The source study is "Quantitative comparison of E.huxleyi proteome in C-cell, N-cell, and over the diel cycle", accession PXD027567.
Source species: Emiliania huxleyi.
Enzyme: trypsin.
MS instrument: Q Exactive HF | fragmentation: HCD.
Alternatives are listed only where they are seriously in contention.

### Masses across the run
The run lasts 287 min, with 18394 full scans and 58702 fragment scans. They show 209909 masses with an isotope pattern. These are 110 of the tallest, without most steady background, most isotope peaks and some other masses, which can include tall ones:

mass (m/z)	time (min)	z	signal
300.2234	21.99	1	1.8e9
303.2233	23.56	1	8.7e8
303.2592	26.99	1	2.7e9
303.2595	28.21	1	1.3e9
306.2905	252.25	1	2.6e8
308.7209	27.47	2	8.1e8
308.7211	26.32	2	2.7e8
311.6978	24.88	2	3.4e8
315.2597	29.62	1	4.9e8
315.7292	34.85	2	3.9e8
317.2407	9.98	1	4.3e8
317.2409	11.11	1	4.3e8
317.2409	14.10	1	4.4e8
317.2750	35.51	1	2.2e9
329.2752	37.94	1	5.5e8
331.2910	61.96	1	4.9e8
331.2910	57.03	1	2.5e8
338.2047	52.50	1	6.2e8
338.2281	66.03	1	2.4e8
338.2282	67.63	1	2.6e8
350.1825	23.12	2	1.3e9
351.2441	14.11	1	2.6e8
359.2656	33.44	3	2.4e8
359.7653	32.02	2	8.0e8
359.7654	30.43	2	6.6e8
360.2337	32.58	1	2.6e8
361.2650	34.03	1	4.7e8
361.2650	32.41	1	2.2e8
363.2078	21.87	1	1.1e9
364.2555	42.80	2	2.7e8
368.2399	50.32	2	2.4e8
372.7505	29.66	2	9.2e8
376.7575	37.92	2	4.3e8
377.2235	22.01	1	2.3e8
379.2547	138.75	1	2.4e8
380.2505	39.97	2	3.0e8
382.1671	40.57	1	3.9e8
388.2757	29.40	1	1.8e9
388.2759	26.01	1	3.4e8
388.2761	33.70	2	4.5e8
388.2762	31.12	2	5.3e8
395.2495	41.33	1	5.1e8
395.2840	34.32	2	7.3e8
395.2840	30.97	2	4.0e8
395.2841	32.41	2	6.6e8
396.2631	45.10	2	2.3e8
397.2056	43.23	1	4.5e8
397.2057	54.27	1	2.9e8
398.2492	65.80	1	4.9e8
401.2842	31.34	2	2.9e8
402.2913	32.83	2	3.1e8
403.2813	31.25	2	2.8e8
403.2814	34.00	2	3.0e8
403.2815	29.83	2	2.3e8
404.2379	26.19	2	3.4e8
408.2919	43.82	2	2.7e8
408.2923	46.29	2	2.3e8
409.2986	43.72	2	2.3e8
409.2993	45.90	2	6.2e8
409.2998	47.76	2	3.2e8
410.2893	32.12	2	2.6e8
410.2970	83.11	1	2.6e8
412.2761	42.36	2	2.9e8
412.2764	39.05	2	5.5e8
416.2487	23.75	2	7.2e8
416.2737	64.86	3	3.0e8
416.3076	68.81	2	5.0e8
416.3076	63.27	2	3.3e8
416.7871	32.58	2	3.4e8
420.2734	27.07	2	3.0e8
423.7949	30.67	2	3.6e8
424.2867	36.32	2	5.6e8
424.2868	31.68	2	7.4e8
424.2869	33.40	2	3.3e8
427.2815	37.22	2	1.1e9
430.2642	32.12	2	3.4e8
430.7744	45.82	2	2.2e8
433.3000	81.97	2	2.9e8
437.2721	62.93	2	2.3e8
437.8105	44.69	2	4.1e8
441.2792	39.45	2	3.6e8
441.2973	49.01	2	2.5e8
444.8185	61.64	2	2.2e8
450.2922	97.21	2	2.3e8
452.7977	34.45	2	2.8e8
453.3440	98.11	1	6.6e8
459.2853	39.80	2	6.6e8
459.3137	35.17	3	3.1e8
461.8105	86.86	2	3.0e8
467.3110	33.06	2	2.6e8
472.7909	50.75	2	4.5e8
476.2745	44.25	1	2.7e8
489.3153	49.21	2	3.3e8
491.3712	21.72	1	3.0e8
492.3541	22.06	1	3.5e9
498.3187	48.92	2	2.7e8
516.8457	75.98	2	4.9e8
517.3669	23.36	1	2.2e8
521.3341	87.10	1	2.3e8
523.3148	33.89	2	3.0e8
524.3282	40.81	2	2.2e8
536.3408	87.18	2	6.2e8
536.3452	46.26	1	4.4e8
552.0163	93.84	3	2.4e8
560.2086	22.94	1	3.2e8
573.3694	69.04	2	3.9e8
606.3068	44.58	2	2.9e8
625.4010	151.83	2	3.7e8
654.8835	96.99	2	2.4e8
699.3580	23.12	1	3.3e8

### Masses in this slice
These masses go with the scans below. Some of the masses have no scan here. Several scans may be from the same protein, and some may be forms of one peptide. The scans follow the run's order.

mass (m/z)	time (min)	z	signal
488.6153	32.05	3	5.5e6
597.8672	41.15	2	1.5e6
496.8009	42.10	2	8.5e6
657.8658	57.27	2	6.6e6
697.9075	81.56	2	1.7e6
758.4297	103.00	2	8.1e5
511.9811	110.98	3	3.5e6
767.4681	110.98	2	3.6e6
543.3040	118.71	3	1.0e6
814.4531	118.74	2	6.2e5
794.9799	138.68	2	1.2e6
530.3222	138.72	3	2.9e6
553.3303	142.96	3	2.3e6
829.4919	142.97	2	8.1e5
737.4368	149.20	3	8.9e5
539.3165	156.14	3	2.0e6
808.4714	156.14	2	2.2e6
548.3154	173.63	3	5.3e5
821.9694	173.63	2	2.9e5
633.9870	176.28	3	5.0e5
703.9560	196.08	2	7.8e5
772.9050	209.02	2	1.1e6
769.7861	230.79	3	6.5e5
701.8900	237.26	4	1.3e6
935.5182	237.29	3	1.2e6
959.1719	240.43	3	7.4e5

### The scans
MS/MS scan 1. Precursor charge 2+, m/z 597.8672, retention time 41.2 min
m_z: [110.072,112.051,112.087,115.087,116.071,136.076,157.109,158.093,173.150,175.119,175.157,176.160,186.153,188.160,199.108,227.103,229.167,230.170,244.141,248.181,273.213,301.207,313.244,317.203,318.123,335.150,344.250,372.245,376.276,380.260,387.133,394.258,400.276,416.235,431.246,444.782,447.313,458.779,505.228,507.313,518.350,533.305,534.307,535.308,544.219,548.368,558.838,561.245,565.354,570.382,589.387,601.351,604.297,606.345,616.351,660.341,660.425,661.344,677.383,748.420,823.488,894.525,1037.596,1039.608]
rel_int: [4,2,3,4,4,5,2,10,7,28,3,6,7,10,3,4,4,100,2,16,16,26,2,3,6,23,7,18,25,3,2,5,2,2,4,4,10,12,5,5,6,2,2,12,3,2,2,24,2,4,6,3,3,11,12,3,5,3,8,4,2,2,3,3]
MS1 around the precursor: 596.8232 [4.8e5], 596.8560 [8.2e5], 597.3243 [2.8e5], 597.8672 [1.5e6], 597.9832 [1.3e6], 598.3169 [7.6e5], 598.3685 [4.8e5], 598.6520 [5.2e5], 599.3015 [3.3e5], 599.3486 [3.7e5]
Assignment: (+229.16)-AAYAAAAK(+229.16) - 0.99
From: Peptidase M3A/M3B catalytic domain-containing protein (EHUX00137_LOCUS7038, A0A7S3W2J5)
Peak assignments: 230.17 whole tag, 301.21 b1, 376.28 y1, 372.25 b2, 273.21 a1, 535.31 b3, 606.35 b4, 447.31 y2, 677.38 b5, 344.25 a2, 518.35 y3, 589.39 y4, 136.08 imm Y, 507.31 a3, 660.43 y5, 748.42 b6, 823.49 y6, 894.53 y7

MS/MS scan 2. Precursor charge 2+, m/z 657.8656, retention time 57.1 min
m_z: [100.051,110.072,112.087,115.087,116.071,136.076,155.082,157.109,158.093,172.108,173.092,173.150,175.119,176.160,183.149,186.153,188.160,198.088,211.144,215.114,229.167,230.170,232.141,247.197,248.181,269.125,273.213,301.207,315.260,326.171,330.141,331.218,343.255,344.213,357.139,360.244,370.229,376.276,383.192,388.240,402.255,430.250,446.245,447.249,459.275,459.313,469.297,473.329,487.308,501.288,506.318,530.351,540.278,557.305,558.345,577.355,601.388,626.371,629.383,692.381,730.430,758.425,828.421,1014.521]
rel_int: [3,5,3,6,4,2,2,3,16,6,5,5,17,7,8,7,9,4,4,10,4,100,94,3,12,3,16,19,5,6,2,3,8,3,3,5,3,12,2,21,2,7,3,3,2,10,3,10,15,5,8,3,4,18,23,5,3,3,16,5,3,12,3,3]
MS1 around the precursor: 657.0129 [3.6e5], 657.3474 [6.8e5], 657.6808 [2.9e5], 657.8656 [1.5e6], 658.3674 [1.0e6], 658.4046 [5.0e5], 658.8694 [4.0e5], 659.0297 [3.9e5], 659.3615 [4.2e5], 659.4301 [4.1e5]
Assignment: (+229.16)-ASVAAEPLDGR - 0.99
From: Pyruvate kinase (EMIHUDRAFT_70323, R1FQ88)
Peak assignments: 230.17 whole tag, 232.14 y2, 558.35 b4, 388.24 b2, 301.21 b1, 557.31 y5, 175.12 y1, 158.09 y1-NH3, 629.38 b5, 273.21 a1, 487.31 b3, 758.43 b6, 215.11 y2-NH3, 459.31 a3, 183.15 internal PL-CO, 326.17 internal PLD, 360.24 a2, 540.28 y5-NH3, 211.14 internal PL, 112.09 imm R-NH3, 469.30 b3-H2O, 530.35 a4, 730.43 a6, 157.11 y1-H2O, 370.23 b2-H2O, 828.42 y8, 601.39 a5, 1014.52 y10, 383.19 internal PLDG, 330.14 y3-NH3

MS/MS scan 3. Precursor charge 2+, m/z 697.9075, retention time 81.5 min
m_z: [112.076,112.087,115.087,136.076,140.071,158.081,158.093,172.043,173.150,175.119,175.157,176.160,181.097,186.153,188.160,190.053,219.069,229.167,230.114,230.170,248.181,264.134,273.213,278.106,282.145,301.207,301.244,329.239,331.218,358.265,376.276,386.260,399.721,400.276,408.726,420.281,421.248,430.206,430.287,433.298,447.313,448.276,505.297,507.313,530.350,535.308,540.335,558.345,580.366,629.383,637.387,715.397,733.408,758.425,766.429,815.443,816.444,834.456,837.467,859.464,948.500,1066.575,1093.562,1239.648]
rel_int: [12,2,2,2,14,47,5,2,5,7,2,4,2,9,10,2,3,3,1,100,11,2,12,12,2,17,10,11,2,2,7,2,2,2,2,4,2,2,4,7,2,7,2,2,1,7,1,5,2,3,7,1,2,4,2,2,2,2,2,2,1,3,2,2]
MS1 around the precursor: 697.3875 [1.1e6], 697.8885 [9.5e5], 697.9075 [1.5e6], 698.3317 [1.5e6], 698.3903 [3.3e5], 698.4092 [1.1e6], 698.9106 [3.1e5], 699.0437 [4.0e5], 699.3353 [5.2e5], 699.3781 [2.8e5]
Assignment: (+229.16)-VTQAEGFGK(+229.16) - 0.99
From: Peptidase M3A/M3B catalytic domain-containing protein (EHUX00137_LOCUS7038, A0A7S3W2J5)
Peak assignments: 230.17 whole tag, 329.24 b1, 301.24 a1, 433.30 y2, 637.39 y4, 376.28 y1, 558.35 b3, 430.29 b2, 758.43 b5, 1066.58 y8, 629.38 b4, 580.37 y3, 358.27 y1-H2O, 837.47 y6, 766.43 y5, 815.44 b6, 948.50 y7-NH3, 530.35 a3, 540.34 b3-H2O
Likely interfering peptide: (+229.16)-AFSPTTINTGR [z=2] - 175.12 y1, 448.28 b2, 535.31 b3, 733.41 b5, 834.46 b6, 859.46 y8, 1093.56 y10

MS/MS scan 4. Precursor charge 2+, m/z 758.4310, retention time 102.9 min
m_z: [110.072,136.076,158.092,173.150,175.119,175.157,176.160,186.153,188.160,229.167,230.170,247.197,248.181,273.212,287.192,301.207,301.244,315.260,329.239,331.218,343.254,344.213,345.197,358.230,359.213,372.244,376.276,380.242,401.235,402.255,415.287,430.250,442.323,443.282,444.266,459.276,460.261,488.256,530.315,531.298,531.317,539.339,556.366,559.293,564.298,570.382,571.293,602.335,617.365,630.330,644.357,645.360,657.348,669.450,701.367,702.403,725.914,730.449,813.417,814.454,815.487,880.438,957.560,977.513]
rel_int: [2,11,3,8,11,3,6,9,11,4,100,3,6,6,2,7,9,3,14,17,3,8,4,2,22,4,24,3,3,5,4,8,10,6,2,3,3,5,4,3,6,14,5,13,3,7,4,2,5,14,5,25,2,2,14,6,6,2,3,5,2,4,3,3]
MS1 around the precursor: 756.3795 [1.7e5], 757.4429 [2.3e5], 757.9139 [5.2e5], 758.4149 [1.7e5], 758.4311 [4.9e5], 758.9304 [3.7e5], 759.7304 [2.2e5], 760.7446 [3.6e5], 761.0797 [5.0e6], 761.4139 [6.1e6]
Assignment: (+229.16)-EAEAAIYYK(+229.16) - 0.99
From: Pyruvate kinase (EMIHUDRAFT_70323, R1FQ88)
Peak assignments: 230.17 whole tag, 376.28 y1, 359.21 b1, 331.22 a1, 701.37 b5, 630.33 b4, 539.34 y2, 559.29 b3, 136.08 imm Y, 430.25 b2, 702.40 y3, 814.45 b6, 402.26 a2, 977.51 b7, 957.56 y6, 531.30 a3, 815.49 y4, 602.34 a4

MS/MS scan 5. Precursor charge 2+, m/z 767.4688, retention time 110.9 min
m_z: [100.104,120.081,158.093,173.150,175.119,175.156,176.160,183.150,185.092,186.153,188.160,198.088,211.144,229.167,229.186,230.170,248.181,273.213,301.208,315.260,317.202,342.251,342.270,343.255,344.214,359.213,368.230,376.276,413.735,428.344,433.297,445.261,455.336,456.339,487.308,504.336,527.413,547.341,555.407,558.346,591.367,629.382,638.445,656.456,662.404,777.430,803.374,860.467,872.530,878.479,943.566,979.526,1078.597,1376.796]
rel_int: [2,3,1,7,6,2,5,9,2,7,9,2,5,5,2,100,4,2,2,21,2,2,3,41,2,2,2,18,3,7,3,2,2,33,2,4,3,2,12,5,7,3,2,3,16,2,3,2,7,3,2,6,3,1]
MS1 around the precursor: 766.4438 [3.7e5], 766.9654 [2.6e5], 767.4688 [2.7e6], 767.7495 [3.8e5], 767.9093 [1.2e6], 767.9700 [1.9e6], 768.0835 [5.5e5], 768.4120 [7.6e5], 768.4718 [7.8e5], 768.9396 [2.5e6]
Assignment: (+229.16)-LLVTTDASQK(+229.16) - 0.99
From: Pyruvate kinase (EMIHUDRAFT_70323, R1FQ88)
Peak assignments: 230.17 whole tag, 343.26 b1, 456.34 b2, 315.26 a1, 376.28 y1, 662.40 y4, 555.41 b3, 428.34 a2, 872.53 b6, 591.37 y3, 979.53 y7, 504.34 y2, 878.48 y6, 656.46 b4, 527.41 a3, 1078.60 y8, 777.43 y5, 943.57 b7, 860.47 y6-H2O, 487.31 y2-NH3, 638.45 b4-H2O

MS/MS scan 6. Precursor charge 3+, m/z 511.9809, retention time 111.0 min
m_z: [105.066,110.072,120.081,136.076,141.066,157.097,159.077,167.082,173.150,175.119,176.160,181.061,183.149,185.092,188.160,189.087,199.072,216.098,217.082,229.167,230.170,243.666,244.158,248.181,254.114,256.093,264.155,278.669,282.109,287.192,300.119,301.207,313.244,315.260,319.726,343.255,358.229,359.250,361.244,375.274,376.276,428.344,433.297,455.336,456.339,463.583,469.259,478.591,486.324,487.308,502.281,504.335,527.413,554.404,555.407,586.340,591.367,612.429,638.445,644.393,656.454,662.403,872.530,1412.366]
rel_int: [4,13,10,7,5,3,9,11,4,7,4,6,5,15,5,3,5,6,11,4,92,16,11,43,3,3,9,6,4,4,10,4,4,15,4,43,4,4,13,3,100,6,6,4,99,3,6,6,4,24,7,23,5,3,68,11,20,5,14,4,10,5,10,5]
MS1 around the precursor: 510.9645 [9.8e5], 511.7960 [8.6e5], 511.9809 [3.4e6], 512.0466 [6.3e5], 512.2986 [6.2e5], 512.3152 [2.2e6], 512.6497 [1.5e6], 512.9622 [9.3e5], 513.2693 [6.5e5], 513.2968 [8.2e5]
The same neutral mass as scan 5, at another charge and at about the same time. The peaks in common include that scan's b2, b3, b4, b6, y1, y2, y3 and y4.
Assignment: (+229.16)-LLVTTDASQK(+229.16) - 0.99
From: Pyruvate kinase (EMIHUDRAFT_70323, R1FQ88)
Peak assignments: 376.28 y1, 456.34 b2, 230.17 whole tag, 555.41 b3, 343.26 b1, 487.31 y2-NH3, 504.34 y2, 591.37 y3, 315.26 a1, 638.45 b4-H2O, 244.16 y2-NH3++, 217.08 internal TD, 656.45 b4, 872.53 b6, 159.08 internal AS, 216.10 internal SQ, 428.34 a2, 141.07 internal AS-H2O, 527.41 a3, 199.07 internal TD-H2O, 662.40 y4, 644.39 y4-H2O, 486.32 y2-H2O, 359.25 y1-NH3, 189.09 internal TD-CO

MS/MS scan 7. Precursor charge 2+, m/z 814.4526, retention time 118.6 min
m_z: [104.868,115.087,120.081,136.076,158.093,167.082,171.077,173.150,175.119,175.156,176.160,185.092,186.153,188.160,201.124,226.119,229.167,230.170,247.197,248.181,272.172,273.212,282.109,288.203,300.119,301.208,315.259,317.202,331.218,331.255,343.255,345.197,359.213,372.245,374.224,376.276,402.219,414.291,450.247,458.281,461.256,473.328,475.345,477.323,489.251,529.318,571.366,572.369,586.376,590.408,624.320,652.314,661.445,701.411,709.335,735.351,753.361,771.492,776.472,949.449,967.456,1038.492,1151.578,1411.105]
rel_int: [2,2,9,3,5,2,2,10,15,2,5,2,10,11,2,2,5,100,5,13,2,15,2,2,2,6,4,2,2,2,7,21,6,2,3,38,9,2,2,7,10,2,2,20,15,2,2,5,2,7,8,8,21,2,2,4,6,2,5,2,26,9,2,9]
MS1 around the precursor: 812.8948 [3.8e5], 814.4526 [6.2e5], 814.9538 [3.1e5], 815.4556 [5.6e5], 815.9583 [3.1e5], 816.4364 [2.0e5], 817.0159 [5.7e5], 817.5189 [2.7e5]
Assignment: (+229.16)-DGSYTVDALTK(+229.16) - 0.99
From: Peptidase M3A/M3B catalytic domain-containing protein (EHUX00137_LOCUS7038, A0A7S3W2J5)
Peak assignments: 230.17 whole tag, 376.28 y1, 967.46 b7, 661.45 y4, 345.20 b1, 477.32 y2, 489.25 b3, 461.26 a3, 1038.49 b8, 402.22 b2, 652.31 b4, 624.32 a4, 590.41 y3, 753.36 b5, 776.47 y5, 735.35 b5-H2O, 136.08 imm Y, 374.22 a2, 949.45 b7-H2O, 317.20 a1, 1151.58 b9, 201.12 internal TV

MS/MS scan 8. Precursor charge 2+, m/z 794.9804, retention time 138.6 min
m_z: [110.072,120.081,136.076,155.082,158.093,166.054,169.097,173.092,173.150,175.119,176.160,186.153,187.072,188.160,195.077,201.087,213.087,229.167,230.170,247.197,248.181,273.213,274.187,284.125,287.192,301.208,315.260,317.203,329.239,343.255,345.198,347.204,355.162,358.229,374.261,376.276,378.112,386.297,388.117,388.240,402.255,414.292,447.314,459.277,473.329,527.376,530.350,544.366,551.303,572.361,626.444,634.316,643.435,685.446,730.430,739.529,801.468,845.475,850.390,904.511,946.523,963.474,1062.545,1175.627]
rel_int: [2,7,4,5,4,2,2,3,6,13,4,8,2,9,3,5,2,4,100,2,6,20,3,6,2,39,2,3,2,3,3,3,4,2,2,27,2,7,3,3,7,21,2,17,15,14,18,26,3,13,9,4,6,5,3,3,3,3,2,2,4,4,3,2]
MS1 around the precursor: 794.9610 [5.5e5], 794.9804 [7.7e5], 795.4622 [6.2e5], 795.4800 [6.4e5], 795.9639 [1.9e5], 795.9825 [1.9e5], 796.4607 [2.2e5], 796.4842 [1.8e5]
Assignment: (+229.16)-ATGIIC(+57.02)TIGPK(+229.16) - 0.99
From: Pyruvate kinase (EMIHUDRAFT_70323, R1FQ88)
Peak assignments: 230.17 whole tag, 301.21 b1, 376.28 y1, 544.37 a4, 273.21 a1, 530.35 y3, 459.28 b3, 473.33 y2, 572.36 b4, 402.26 b2, 643.44 y4, 685.45 b5, 946.52 b7, 845.48 b6, 374.26 a2, 904.51 y6
Likely interfering peptide: (+229.16)-AIIVLSETGETAR [z=2] - 175.12 y1, 347.20 y3, 414.29 b2, 527.38 b3, 626.44 b4, 634.32 y6, 739.53 b5, 850.39 y8, 963.47 y9, 1062.55 y10, 1175.63 y11

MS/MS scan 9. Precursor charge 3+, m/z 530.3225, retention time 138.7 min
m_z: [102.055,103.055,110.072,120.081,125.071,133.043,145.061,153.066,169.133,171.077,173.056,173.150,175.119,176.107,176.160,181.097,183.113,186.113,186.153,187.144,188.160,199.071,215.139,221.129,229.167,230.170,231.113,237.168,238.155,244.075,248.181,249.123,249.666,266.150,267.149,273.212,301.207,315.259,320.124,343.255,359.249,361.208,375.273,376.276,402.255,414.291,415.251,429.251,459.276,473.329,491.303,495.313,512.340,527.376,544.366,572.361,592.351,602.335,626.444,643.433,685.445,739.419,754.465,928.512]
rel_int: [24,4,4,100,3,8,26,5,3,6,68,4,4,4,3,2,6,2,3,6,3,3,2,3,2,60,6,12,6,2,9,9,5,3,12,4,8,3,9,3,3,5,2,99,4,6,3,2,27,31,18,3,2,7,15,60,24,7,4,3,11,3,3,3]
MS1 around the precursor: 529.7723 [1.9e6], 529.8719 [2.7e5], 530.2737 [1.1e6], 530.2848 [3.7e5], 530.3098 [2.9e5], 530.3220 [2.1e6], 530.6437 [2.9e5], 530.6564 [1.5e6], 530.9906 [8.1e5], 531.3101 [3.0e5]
The same neutral mass as scan 8, in a different charge state and at about the same time. Recurring here: scan 8's b1, b2, b3, b4, b5, y1, y2 and y4.
Assignment: (+229.16)-ATGIIC(+57.02)TIGPK(+229.16) - 0.99
From: Pyruvate kinase (EMIHUDRAFT_70323, R1FQ88)
Peak assignments: 376.28 y1, 230.17 whole tag, 572.36 b4, 473.33 y2, 459.28 b3, 544.37 a4, 237.17 y2++, 685.45 b5, 301.21 b1, 133.04 imm C(cam), 402.26 b2, 273.21 a1, 643.43 y4, 928.51 b7-H2O, 359.25 y1-NH3, 512.34 y3-H2O

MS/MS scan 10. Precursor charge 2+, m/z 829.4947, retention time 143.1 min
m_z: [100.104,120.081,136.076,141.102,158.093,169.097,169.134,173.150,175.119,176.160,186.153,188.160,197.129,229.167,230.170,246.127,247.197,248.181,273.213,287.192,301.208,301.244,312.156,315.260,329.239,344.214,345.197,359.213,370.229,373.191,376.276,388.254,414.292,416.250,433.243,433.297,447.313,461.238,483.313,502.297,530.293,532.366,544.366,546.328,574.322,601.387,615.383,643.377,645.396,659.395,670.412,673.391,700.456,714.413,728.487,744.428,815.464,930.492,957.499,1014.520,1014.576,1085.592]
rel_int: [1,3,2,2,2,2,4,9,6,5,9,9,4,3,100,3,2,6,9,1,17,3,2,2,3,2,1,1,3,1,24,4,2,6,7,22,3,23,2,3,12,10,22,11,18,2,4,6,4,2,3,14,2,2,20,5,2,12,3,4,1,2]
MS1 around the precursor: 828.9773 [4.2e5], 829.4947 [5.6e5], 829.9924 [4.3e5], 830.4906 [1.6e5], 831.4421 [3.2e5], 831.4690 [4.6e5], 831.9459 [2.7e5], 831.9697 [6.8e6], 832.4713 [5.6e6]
Assignment: (+229.16)-AC(+57.02)LVAADPVVGK(+229.16) - 0.99
From: Pyruvate kinase (EMIHUDRAFT_70323, R1FQ88)
Peak assignments: 230.17 whole tag, 376.28 y1, 461.24 b2, 433.30 y2, 728.49 y5, 574.32 b3, 301.21 b1, 673.39 b4, 930.49 b7, 546.33 a3, 532.37 y3, 273.21 a1, 433.24 a2, 744.43 b5, 169.13 internal PV-CO, 645.40 a4, 197.13 internal PV, 815.46 b6, 312.16 internal DPV, 373.19 internal C(+57.02)LV

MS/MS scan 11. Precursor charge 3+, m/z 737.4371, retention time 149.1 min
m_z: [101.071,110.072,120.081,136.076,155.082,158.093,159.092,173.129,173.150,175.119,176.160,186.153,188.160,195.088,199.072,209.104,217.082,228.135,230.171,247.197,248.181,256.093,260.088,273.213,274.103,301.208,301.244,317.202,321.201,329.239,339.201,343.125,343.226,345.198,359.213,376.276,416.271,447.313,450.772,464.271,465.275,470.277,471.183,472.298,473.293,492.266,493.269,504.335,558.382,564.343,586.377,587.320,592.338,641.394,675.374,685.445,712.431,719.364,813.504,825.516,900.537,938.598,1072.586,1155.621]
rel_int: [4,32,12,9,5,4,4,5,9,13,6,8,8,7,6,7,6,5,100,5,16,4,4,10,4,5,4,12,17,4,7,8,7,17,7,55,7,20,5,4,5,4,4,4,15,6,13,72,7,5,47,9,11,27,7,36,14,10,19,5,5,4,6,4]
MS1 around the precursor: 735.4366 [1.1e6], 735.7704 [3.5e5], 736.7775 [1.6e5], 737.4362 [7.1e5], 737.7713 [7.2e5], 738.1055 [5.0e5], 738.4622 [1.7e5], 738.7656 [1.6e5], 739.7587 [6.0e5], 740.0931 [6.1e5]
Assignment: (+229.16)-SVGLVQSGDTVLLAHGAK(+229.16) - 0.99
From: Pyruvate kinase (EMIHUDRAFT_70323, R1FQ88)
Peak assignments: 230.17 whole tag, 504.34 y3, 376.28 y1, 586.38 b4, 685.45 b5, 110.07 imm H, 641.39 y4, 447.31 y2, 813.50 b6, 321.20 y4++, 473.29 b3, 712.43 y5, 317.20 b1, 209.10 internal AH, 416.27 b2, 558.38 a4, 195.09 internal HG, 217.08 internal DT, 199.07 internal DT-H2O, 1072.59 b9, 900.54 b7, 825.52 y6, 228.14 internal VQ, 1155.62 b10-H2O, 260.09 internal SGD, 274.10 internal GDT, 256.09 internal GDT-H2O, 101.07 imm Q, 938.60 y7

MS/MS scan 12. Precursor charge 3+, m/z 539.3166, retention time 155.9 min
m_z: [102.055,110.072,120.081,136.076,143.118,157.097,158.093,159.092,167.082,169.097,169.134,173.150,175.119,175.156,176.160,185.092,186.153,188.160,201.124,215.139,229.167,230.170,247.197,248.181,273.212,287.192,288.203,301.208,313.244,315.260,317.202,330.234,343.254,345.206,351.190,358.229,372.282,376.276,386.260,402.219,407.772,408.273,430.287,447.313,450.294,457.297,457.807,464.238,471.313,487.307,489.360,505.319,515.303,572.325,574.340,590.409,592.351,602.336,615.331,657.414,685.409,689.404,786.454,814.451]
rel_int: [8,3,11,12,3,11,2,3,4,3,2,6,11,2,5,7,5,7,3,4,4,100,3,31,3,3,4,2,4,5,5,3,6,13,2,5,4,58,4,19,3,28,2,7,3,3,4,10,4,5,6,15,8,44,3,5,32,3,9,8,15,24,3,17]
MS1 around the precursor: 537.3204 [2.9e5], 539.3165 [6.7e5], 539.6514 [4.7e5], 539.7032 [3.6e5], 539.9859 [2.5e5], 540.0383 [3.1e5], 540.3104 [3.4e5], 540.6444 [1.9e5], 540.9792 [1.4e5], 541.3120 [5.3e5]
Assignment: (+229.16)-GDLGIEIPSEK(+229.16) - 0.99
From: Pyruvate kinase (EMIHUDRAFT_70323, R1FQ88)
Peak assignments: 230.17 whole tag, 376.28 y1, 572.33 b4, 592.35 y3, 689.40 y4, 402.22 b2, 814.45 b6, 685.41 b5, 505.32 y2, 345.21 y4++, 657.41 a5, 515.30 b3, 102.06 imm E, 487.31 a3, 574.34 y3-H2O, 786.45 a6, 287.19 b1

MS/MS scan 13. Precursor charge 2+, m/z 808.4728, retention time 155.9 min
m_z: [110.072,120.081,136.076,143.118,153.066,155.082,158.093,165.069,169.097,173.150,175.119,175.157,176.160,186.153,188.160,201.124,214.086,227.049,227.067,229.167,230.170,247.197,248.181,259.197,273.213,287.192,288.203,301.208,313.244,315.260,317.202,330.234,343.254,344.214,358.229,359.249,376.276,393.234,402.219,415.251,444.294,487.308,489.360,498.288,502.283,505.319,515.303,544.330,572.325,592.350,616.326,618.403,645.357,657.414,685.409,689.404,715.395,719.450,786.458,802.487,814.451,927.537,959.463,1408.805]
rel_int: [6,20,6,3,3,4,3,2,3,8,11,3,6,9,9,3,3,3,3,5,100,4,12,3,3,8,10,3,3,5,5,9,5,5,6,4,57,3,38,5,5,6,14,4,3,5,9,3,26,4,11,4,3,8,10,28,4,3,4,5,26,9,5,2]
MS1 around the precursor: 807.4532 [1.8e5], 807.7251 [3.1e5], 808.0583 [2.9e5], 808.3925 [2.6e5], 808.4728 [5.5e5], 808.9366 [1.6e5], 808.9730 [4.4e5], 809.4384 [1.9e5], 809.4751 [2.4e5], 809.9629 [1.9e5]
Same neutral mass as scan 12, at another charge and at about the same time. Recurring here: that scan's b3, b4, b5, b6, y1, y2, y3 and y4.
Assignment: (+229.16)-GDLGIEIPSEK(+229.16) - 0.99
From: Pyruvate kinase (EMIHUDRAFT_70323, R1FQ88)
Peak assignments: 230.17 whole tag, 376.28 y1, 402.22 b2, 689.40 y4, 572.33 b4, 814.45 b6, 685.41 b5, 515.30 b3, 927.54 b7, 657.41 a5, 287.19 b1, 487.31 a3, 802.49 y5, 505.32 y2, 786.46 a6, 592.35 y3, 359.25 y1-NH3, 393.23 y5-NH3++, 259.20 a1, 544.33 a4

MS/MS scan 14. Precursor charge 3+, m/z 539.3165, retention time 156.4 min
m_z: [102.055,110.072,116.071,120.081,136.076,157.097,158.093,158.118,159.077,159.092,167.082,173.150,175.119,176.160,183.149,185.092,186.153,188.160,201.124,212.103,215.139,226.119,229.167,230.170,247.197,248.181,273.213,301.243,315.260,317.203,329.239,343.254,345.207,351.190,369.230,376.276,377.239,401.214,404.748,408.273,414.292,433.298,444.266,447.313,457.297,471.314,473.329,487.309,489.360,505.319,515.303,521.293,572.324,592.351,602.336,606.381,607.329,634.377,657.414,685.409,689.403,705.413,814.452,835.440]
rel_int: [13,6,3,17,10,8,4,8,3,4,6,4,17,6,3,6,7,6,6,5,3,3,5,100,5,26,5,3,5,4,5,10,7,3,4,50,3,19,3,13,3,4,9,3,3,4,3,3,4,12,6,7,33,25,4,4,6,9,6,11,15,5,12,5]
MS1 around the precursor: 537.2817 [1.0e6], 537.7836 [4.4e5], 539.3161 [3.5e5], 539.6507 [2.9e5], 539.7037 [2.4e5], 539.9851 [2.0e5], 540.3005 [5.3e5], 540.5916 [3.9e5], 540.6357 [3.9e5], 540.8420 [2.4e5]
Same precursor as scan 12. The peaks in common include that scan's b4, b5, b6, y1, y2, y3, y4 and y4++.
Assignment: (+229.16)-GDLGIEIPSEK(+229.16) - 0.99
From: Pyruvate kinase (EMIHUDRAFT_70323, R1FQ88)
Peak assignments: 230.17 whole tag, 376.28 y1, 572.32 b4, 592.35 y3, 689.40 y4, 102.06 imm E, 505.32 y2, 814.45 b6, 685.41 b5, 345.21 y4++, 657.41 a5, 515.30 b3, 487.31 a3

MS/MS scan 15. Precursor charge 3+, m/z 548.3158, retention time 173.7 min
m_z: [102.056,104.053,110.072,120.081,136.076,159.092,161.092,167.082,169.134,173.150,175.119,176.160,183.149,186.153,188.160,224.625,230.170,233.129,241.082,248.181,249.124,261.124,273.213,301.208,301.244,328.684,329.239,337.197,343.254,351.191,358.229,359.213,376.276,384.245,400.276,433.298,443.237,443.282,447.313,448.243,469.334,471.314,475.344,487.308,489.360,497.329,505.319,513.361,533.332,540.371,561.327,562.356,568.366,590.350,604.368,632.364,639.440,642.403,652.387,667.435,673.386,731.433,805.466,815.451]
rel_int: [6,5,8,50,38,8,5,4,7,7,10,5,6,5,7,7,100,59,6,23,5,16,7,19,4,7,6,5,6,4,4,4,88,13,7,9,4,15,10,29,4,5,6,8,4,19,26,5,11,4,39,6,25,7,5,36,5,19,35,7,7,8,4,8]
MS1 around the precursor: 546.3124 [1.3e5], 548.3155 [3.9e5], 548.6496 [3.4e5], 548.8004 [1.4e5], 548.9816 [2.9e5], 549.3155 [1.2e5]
Assignment: (+229.16)-AM(+15.99)LAVPYFEK(+229.16) - 0.99
From: Peptidase M3A/M3B catalytic domain-containing protein (EHUX00137_LOCUS7038, A0A7S3W2J5)
Peak assignments: 230.17 whole tag, 376.28 y1, 233.13 internal PY-CO, 120.08 imm F, 561.33 b3, 136.08 imm Y, 632.36 b4, 652.39 y3, 448.24 b2, 505.32 y2, 568.37 b4-CH4SO, 301.21 b1, 497.33 b3-CH4SO, 261.12 internal PY, 384.25 b2-CH4SO, 533.33 a3, 815.45 y4, 487.31 y2-H2O, 731.43 b5, 273.21 a1, 667.44 b5-CH4SO, 102.06 imm E, 104.05 imm M, 604.37 a4

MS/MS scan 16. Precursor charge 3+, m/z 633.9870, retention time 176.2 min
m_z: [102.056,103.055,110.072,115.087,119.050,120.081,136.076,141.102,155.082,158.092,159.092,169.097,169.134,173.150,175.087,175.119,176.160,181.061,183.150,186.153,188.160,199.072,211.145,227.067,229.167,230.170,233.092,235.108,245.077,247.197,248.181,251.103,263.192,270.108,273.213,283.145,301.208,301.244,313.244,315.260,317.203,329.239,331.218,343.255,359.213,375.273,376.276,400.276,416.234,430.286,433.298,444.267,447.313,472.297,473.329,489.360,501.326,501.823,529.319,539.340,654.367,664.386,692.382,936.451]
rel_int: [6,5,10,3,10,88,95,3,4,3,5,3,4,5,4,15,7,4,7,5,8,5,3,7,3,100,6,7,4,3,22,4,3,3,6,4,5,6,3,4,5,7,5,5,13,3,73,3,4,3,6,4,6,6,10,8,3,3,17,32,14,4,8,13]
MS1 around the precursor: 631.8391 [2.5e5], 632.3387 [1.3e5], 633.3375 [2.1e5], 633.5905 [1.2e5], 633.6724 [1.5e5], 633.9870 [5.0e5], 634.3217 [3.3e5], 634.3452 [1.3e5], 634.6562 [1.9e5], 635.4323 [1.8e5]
Assignment: (+229.16)-ELGYEDFYDYK(+229.16) - 0.98
From: Peptidase M3A/M3B catalytic domain-containing protein (EHUX00137_LOCUS7038, A0A7S3W2J5)
Peak assignments: 230.17 whole tag, 136.08 imm Y, 120.08 imm F, 376.28 y1, 539.34 y2, 529.32 b3, 654.37 y3, 359.21 b1, 936.45 b6, 692.38 b4, 227.07 internal ED-H2O, 472.30 b2, 102.06 imm E, 331.22 a1, 664.39 a4, 245.08 internal ED, 501.33 a3

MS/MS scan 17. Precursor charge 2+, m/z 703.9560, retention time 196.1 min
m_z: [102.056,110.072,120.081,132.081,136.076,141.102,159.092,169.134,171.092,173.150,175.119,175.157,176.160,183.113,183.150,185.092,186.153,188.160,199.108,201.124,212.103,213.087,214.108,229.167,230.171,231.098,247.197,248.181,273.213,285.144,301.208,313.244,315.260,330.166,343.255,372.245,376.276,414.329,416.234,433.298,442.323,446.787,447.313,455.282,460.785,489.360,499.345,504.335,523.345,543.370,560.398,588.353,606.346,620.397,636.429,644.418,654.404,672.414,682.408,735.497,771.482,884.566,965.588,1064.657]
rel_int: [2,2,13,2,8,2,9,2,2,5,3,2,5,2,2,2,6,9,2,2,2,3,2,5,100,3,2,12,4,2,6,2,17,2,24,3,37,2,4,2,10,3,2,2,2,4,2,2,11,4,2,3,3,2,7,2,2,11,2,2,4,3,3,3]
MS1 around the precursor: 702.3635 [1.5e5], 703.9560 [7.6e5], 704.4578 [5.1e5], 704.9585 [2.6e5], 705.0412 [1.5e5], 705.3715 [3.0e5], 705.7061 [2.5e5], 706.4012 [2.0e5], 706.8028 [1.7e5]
Assignment: (+229.16)-IVTEVLFK(+229.16) - 0.99
From: PUB domain-containing protein (EHUX00137_LOCUS22571, A0A7S3WH79)
Peak assignments: 230.17 whole tag, 376.28 y1, 343.26 b1, 315.26 a1, 120.08 imm F, 523.35 y2, 672.41 b4, 442.32 b2, 636.43 y3, 771.48 b5, 543.37 b3, 965.59 y6, 1064.66 y7, 884.57 b6, 735.50 y4, 644.42 a4, 330.17 internal VTE, 414.33 a2, 102.06 imm E, 654.40 b4-H2O

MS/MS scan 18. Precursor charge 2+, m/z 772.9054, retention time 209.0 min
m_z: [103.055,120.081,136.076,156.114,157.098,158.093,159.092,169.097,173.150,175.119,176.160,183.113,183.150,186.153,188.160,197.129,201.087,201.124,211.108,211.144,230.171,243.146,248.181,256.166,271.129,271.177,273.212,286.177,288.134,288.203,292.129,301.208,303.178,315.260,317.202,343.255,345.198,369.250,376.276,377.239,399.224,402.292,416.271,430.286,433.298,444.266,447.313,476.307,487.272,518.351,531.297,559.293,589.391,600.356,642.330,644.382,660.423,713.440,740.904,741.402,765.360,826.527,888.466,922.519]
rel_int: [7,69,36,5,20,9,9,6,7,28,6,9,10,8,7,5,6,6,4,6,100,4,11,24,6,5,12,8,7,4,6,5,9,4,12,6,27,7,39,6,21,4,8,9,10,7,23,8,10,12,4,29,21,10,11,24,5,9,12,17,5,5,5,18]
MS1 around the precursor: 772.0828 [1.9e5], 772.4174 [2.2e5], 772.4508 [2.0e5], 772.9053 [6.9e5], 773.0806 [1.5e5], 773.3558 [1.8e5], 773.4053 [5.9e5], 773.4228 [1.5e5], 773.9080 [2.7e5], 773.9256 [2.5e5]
Assignment: (+229.16)-DVDM(+15.99)VFASFIR - 0.55
From: Pyruvate kinase (EMIHUDRAFT_70323, R1FQ88), if the peptide is right
Peak assignments: 230.17 whole tag, 120.08 imm F, 559.29 b3, 175.12 y1, 345.20 b1, 922.52 y8-CH4SO, 741.40 b5-CH4SO, 317.20 a1, 740.90 parent-CH4SO++, 642.33 b4-CH4SO, 158.09 y1-NH3, 416.27 a2, 444.27 b2, 888.47 b6-CH4SO, 271.18 y2-NH3, 288.20 y2, 531.30 a3

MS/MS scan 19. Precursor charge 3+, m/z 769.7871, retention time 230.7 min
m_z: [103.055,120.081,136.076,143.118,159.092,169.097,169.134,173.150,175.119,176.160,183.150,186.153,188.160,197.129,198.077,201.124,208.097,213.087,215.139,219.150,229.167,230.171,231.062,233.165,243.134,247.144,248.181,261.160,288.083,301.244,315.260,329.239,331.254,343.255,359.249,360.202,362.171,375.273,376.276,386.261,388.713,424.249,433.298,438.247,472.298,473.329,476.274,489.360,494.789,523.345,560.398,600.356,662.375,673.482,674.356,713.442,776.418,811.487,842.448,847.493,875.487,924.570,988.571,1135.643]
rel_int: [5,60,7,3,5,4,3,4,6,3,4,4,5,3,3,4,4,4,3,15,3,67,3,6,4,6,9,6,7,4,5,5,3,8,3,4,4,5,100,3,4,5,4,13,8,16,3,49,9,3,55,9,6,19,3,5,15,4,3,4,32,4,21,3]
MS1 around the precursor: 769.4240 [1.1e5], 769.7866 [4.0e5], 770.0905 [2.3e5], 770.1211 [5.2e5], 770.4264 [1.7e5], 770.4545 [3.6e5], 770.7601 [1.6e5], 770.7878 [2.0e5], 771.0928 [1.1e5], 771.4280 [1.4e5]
Assignment: (+229.16)-VM(+15.99)SVGGVIFVDDGLIALK(+229.16) - 0.99
From: Pyruvate kinase (EMIHUDRAFT_70323, R1FQ88)
Peak assignments: 376.28 y1, 230.17 whole tag, 120.08 imm F, 560.40 y3, 489.36 y2, 875.49 b7, 988.57 b8, 673.48 y4, 776.42 b6, 219.15 internal FV-CO, 288.08 internal DDG, 662.38 b4, 233.17 internal IF-CO, 247.14 internal FV, 261.16 internal IF, 329.24 b1, 301.24 a1, 811.49 b7-CH4SO, 362.17 internal FVD, 847.49 a7, 924.57 b8-CH4SO, 476.27 b2, 359.25 y1-NH3, 1135.64 b9, 231.06 internal DD

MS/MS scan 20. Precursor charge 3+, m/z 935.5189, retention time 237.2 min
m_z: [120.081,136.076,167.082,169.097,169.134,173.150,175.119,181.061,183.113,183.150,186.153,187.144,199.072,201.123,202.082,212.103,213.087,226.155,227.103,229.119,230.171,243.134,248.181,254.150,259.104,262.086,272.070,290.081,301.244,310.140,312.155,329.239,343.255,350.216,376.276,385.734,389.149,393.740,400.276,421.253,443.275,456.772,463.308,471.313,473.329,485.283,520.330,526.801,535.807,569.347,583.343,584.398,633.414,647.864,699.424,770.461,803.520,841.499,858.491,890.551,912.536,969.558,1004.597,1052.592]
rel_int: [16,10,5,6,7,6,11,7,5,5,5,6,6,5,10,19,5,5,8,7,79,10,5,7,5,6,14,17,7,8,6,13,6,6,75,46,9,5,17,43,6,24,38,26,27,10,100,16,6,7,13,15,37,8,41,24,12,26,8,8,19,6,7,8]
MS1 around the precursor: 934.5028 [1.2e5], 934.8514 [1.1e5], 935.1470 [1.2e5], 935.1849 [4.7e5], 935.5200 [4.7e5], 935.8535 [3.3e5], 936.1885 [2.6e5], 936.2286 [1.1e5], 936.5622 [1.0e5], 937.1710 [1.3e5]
Assignment: (+229.16)-VAAIDAAAGTLEC(+57.02)EVVNSGLLGSK(+229.16) as its M+1 isotope - 0.99
From: Pyruvate kinase (EMIHUDRAFT_70323, R1FQ88)
Peak assignments: 520.33 y3, 230.17 whole tag, 376.28 y1, 699.42 b5, 463.31 y2, 633.41 y4, 471.31 b3, 841.50 b7, 770.46 b6, 912.54 b8, 290.08 internal EC(+57.02), 400.28 b2, 584.40 b4, 272.07 internal EC(+57.02)-H2O, 329.24 b1, 803.52 y6, 202.08 internal NS, 243.13 internal LE, 389.15 internal C(+57.02)EV, 1052.59 b10-H2O, 890.55 y7, 301.24 a1, 229.12 internal ID, 1004.60 y8, 969.56 b9, 262.09 internal EC(+57.02)-CO, 259.10 internal NSG, 201.12 internal ID-CO

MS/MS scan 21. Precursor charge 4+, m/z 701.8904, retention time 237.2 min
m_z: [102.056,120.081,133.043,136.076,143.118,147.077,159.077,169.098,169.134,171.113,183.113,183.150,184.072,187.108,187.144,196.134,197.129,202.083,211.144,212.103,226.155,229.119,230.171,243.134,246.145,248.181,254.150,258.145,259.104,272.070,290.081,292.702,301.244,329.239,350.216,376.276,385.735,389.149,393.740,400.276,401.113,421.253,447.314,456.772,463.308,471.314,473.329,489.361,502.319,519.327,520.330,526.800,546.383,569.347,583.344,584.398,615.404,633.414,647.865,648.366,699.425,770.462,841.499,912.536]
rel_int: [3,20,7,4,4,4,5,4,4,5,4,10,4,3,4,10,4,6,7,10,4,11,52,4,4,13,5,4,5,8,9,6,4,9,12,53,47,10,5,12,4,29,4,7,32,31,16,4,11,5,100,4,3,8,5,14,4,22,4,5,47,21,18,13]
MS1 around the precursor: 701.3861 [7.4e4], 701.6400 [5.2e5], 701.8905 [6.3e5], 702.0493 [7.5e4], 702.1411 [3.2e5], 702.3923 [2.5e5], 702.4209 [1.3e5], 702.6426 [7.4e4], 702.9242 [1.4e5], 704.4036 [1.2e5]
Assignment: (+229.16)-VAAIDAAAGTLEC(+57.02)EVVNSGLLGSK(+229.16) as its M+1 isotope - 0.99
From: Pyruvate kinase (EMIHUDRAFT_70323, R1FQ88)
Peak assignments: 520.33 y3, 376.28 y1, 230.17 whole tag, 699.43 b5, 463.31 y2, 471.31 b3, 633.41 y4, 770.46 b6, 841.50 b7, 584.40 b4, 912.54 b8, 400.28 b2, 229.12 internal ID, 502.32 y3-H2O, 389.15 internal C(+57.02)EV, 329.24 b1, 290.08 internal EC(+57.02), 272.07 internal EC(+57.02)-H2O, 133.04 imm C(cam), 202.08 internal NS, 171.11 internal GL, 159.08 internal GT, 259.10 internal NSG, 184.07 internal NS-H2O, 243.13 internal LE, 258.15 internal SGL, 615.40 y4-H2O, 301.24 a1, 143.12 internal GL-CO, 102.06 imm E

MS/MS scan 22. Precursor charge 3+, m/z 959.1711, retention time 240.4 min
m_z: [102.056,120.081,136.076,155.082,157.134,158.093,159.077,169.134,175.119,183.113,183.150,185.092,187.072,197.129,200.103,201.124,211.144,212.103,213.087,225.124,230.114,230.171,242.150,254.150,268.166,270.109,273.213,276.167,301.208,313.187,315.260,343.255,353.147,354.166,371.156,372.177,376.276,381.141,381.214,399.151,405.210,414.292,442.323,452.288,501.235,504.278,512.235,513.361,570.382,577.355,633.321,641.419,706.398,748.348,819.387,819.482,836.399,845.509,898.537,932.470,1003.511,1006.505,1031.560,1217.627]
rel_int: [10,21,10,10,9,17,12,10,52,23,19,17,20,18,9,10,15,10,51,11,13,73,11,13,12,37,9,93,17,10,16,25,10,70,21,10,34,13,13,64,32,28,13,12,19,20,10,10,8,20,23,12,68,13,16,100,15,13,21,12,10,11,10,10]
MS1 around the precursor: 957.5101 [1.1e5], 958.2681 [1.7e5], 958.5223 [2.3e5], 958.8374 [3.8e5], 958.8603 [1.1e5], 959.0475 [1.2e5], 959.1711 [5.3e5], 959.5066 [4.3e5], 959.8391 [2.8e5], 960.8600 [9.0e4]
Assignment: (+229.16)-ALYELPDGELSAAAIQALADEVETR as its M+1 isotope - 0.98
From: Peptidase M3A/M3B catalytic domain-containing protein (EHUX00137_LOCUS7038, A0A7S3W2J5)
Peak assignments: 819.48 b5, 276.17 y2, 230.17 whole tag, 706.40 b4, 399.15 internal PDGE, 175.12 y1, 213.09 internal PD, 270.11 internal PDG, 405.21 y3, 414.29 b2, 183.11 internal LS-H2O, 633.32 y5, 504.28 y4, 187.07 internal GE, 577.36 b3, 183.15 internal LP-CO, 301.21 b1, 185.09 internal PD-CO, 158.09 y1-NH3, 819.39 y7, 211.14 internal LP, 230.11 internal SAA, 748.35 y6, 932.47 y8, 159.08 internal SA, 242.15 internal IQ, 201.12 internal LS, 1031.56 b7, 512.24 internal PDGEL, 102.06 imm E, 313.19 internal AIQ, 212.10 internal SAA-H2O, 1217.63 b9, 136.08 imm Y, 1003.51 y9, 200.10 internal QA, 273.21 a1

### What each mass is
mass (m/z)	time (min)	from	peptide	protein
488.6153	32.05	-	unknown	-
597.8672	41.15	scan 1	(+229.16)-AAYAAAAK(+229.16)	Peptidase M3A/M3B catalytic domain-containing protein (A0A7S3W2J5)
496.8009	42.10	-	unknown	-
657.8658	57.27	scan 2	(+229.16)-ASVAAEPLDGR	Pyruvate kinase (R1FQ88)
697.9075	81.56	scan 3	(+229.16)-VTQAEGFGK(+229.16)	Peptidase M3A/M3B catalytic domain-containing protein (A0A7S3W2J5)
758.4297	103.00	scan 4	(+229.16)-EAEAAIYYK(+229.16)	Pyruvate kinase (R1FQ88)
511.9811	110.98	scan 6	(+229.16)-LLVTTDASQK(+229.16)	Pyruvate kinase (R1FQ88)
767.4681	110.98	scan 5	(+229.16)-LLVTTDASQK(+229.16)	Pyruvate kinase (R1FQ88)
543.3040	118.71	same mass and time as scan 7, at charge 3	(+229.16)-DGSYTVDALTK(+229.16)	Peptidase M3A/M3B catalytic domain-containing protein (A0A7S3W2J5)
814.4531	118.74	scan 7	(+229.16)-DGSYTVDALTK(+229.16)	Peptidase M3A/M3B catalytic domain-containing protein (A0A7S3W2J5)
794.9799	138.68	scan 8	(+229.16)-ATGIIC(+57.02)TIGPK(+229.16)	Pyruvate kinase (R1FQ88)
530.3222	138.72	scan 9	(+229.16)-ATGIIC(+57.02)TIGPK(+229.16)	Pyruvate kinase (R1FQ88)
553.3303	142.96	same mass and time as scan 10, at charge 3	(+229.16)-AC(+57.02)LVAADPVVGK(+229.16)	Pyruvate kinase (R1FQ88)
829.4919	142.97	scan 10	(+229.16)-AC(+57.02)LVAADPVVGK(+229.16)	Pyruvate kinase (R1FQ88)
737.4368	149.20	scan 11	(+229.16)-SVGLVQSGDTVLLAHGAK(+229.16)	Pyruvate kinase (R1FQ88)
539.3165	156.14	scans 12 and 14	(+229.16)-GDLGIEIPSEK(+229.16)	Pyruvate kinase (R1FQ88)
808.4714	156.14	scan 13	(+229.16)-GDLGIEIPSEK(+229.16)	Pyruvate kinase (R1FQ88)
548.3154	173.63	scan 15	(+229.16)-AM(+15.99)LAVPYFEK(+229.16)	Peptidase M3A/M3B catalytic domain-containing protein (A0A7S3W2J5)
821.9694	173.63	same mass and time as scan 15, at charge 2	(+229.16)-AM(+15.99)LAVPYFEK(+229.16)	Peptidase M3A/M3B catalytic domain-containing protein (A0A7S3W2J5)
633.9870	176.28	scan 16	(+229.16)-ELGYEDFYDYK(+229.16)	Peptidase M3A/M3B catalytic domain-containing protein (A0A7S3W2J5)
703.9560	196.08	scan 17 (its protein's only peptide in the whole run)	(+229.16)-IVTEVLFK(+229.16)	PUB domain-containing protein (A0A7S3WH79) (rests on one peptide)
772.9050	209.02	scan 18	(+229.16)-DVDM(+15.99)VFASFIR (uncertain)	Pyruvate kinase (R1FQ88), if the peptide is right
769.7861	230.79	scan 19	(+229.16)-VM(+15.99)SVGGVIFVDDGLIALK(+229.16)	Pyruvate kinase (R1FQ88)
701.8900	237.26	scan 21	(+229.16)-VAAIDAAAGTLEC(+57.02)EVVNSGLLGSK(+229.16) as its M+1 isotope	Pyruvate kinase (R1FQ88)
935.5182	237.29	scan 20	(+229.16)-VAAIDAAAGTLEC(+57.02)EVVNSGLLGSK(+229.16) as its M+1 isotope	Pyruvate kinase (R1FQ88)
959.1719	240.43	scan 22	(+229.16)-ALYELPDGELSAAAIQALADEVETR as its M+1 isotope	Peptidase M3A/M3B catalytic domain-containing protein (A0A7S3W2J5)

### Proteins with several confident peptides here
- Scans 1, 3, 7, 15, 16 and 22: 6 peptides of Peptidase M3A/M3B catalytic domain-containing protein (EHUX00137_LOCUS7038, A0A7S3W2J5). These scans cover residues 75-85, 221-240, 459-493 and 599-606 of its 662 residues.
- Scans 2, 4, 5, 6, 8, 9, 10, 11, 12, 13, 14, 19, 20 and 21: 9 peptides of Pyruvate kinase (EMIHUDRAFT_70323, R1FQ88). These scans cover residues 34-44, 83-93, 125-134, 152-193, 243-254, 286-296, 375-383 and 487-504 of its 519 residues. Scan 18 may belong here too.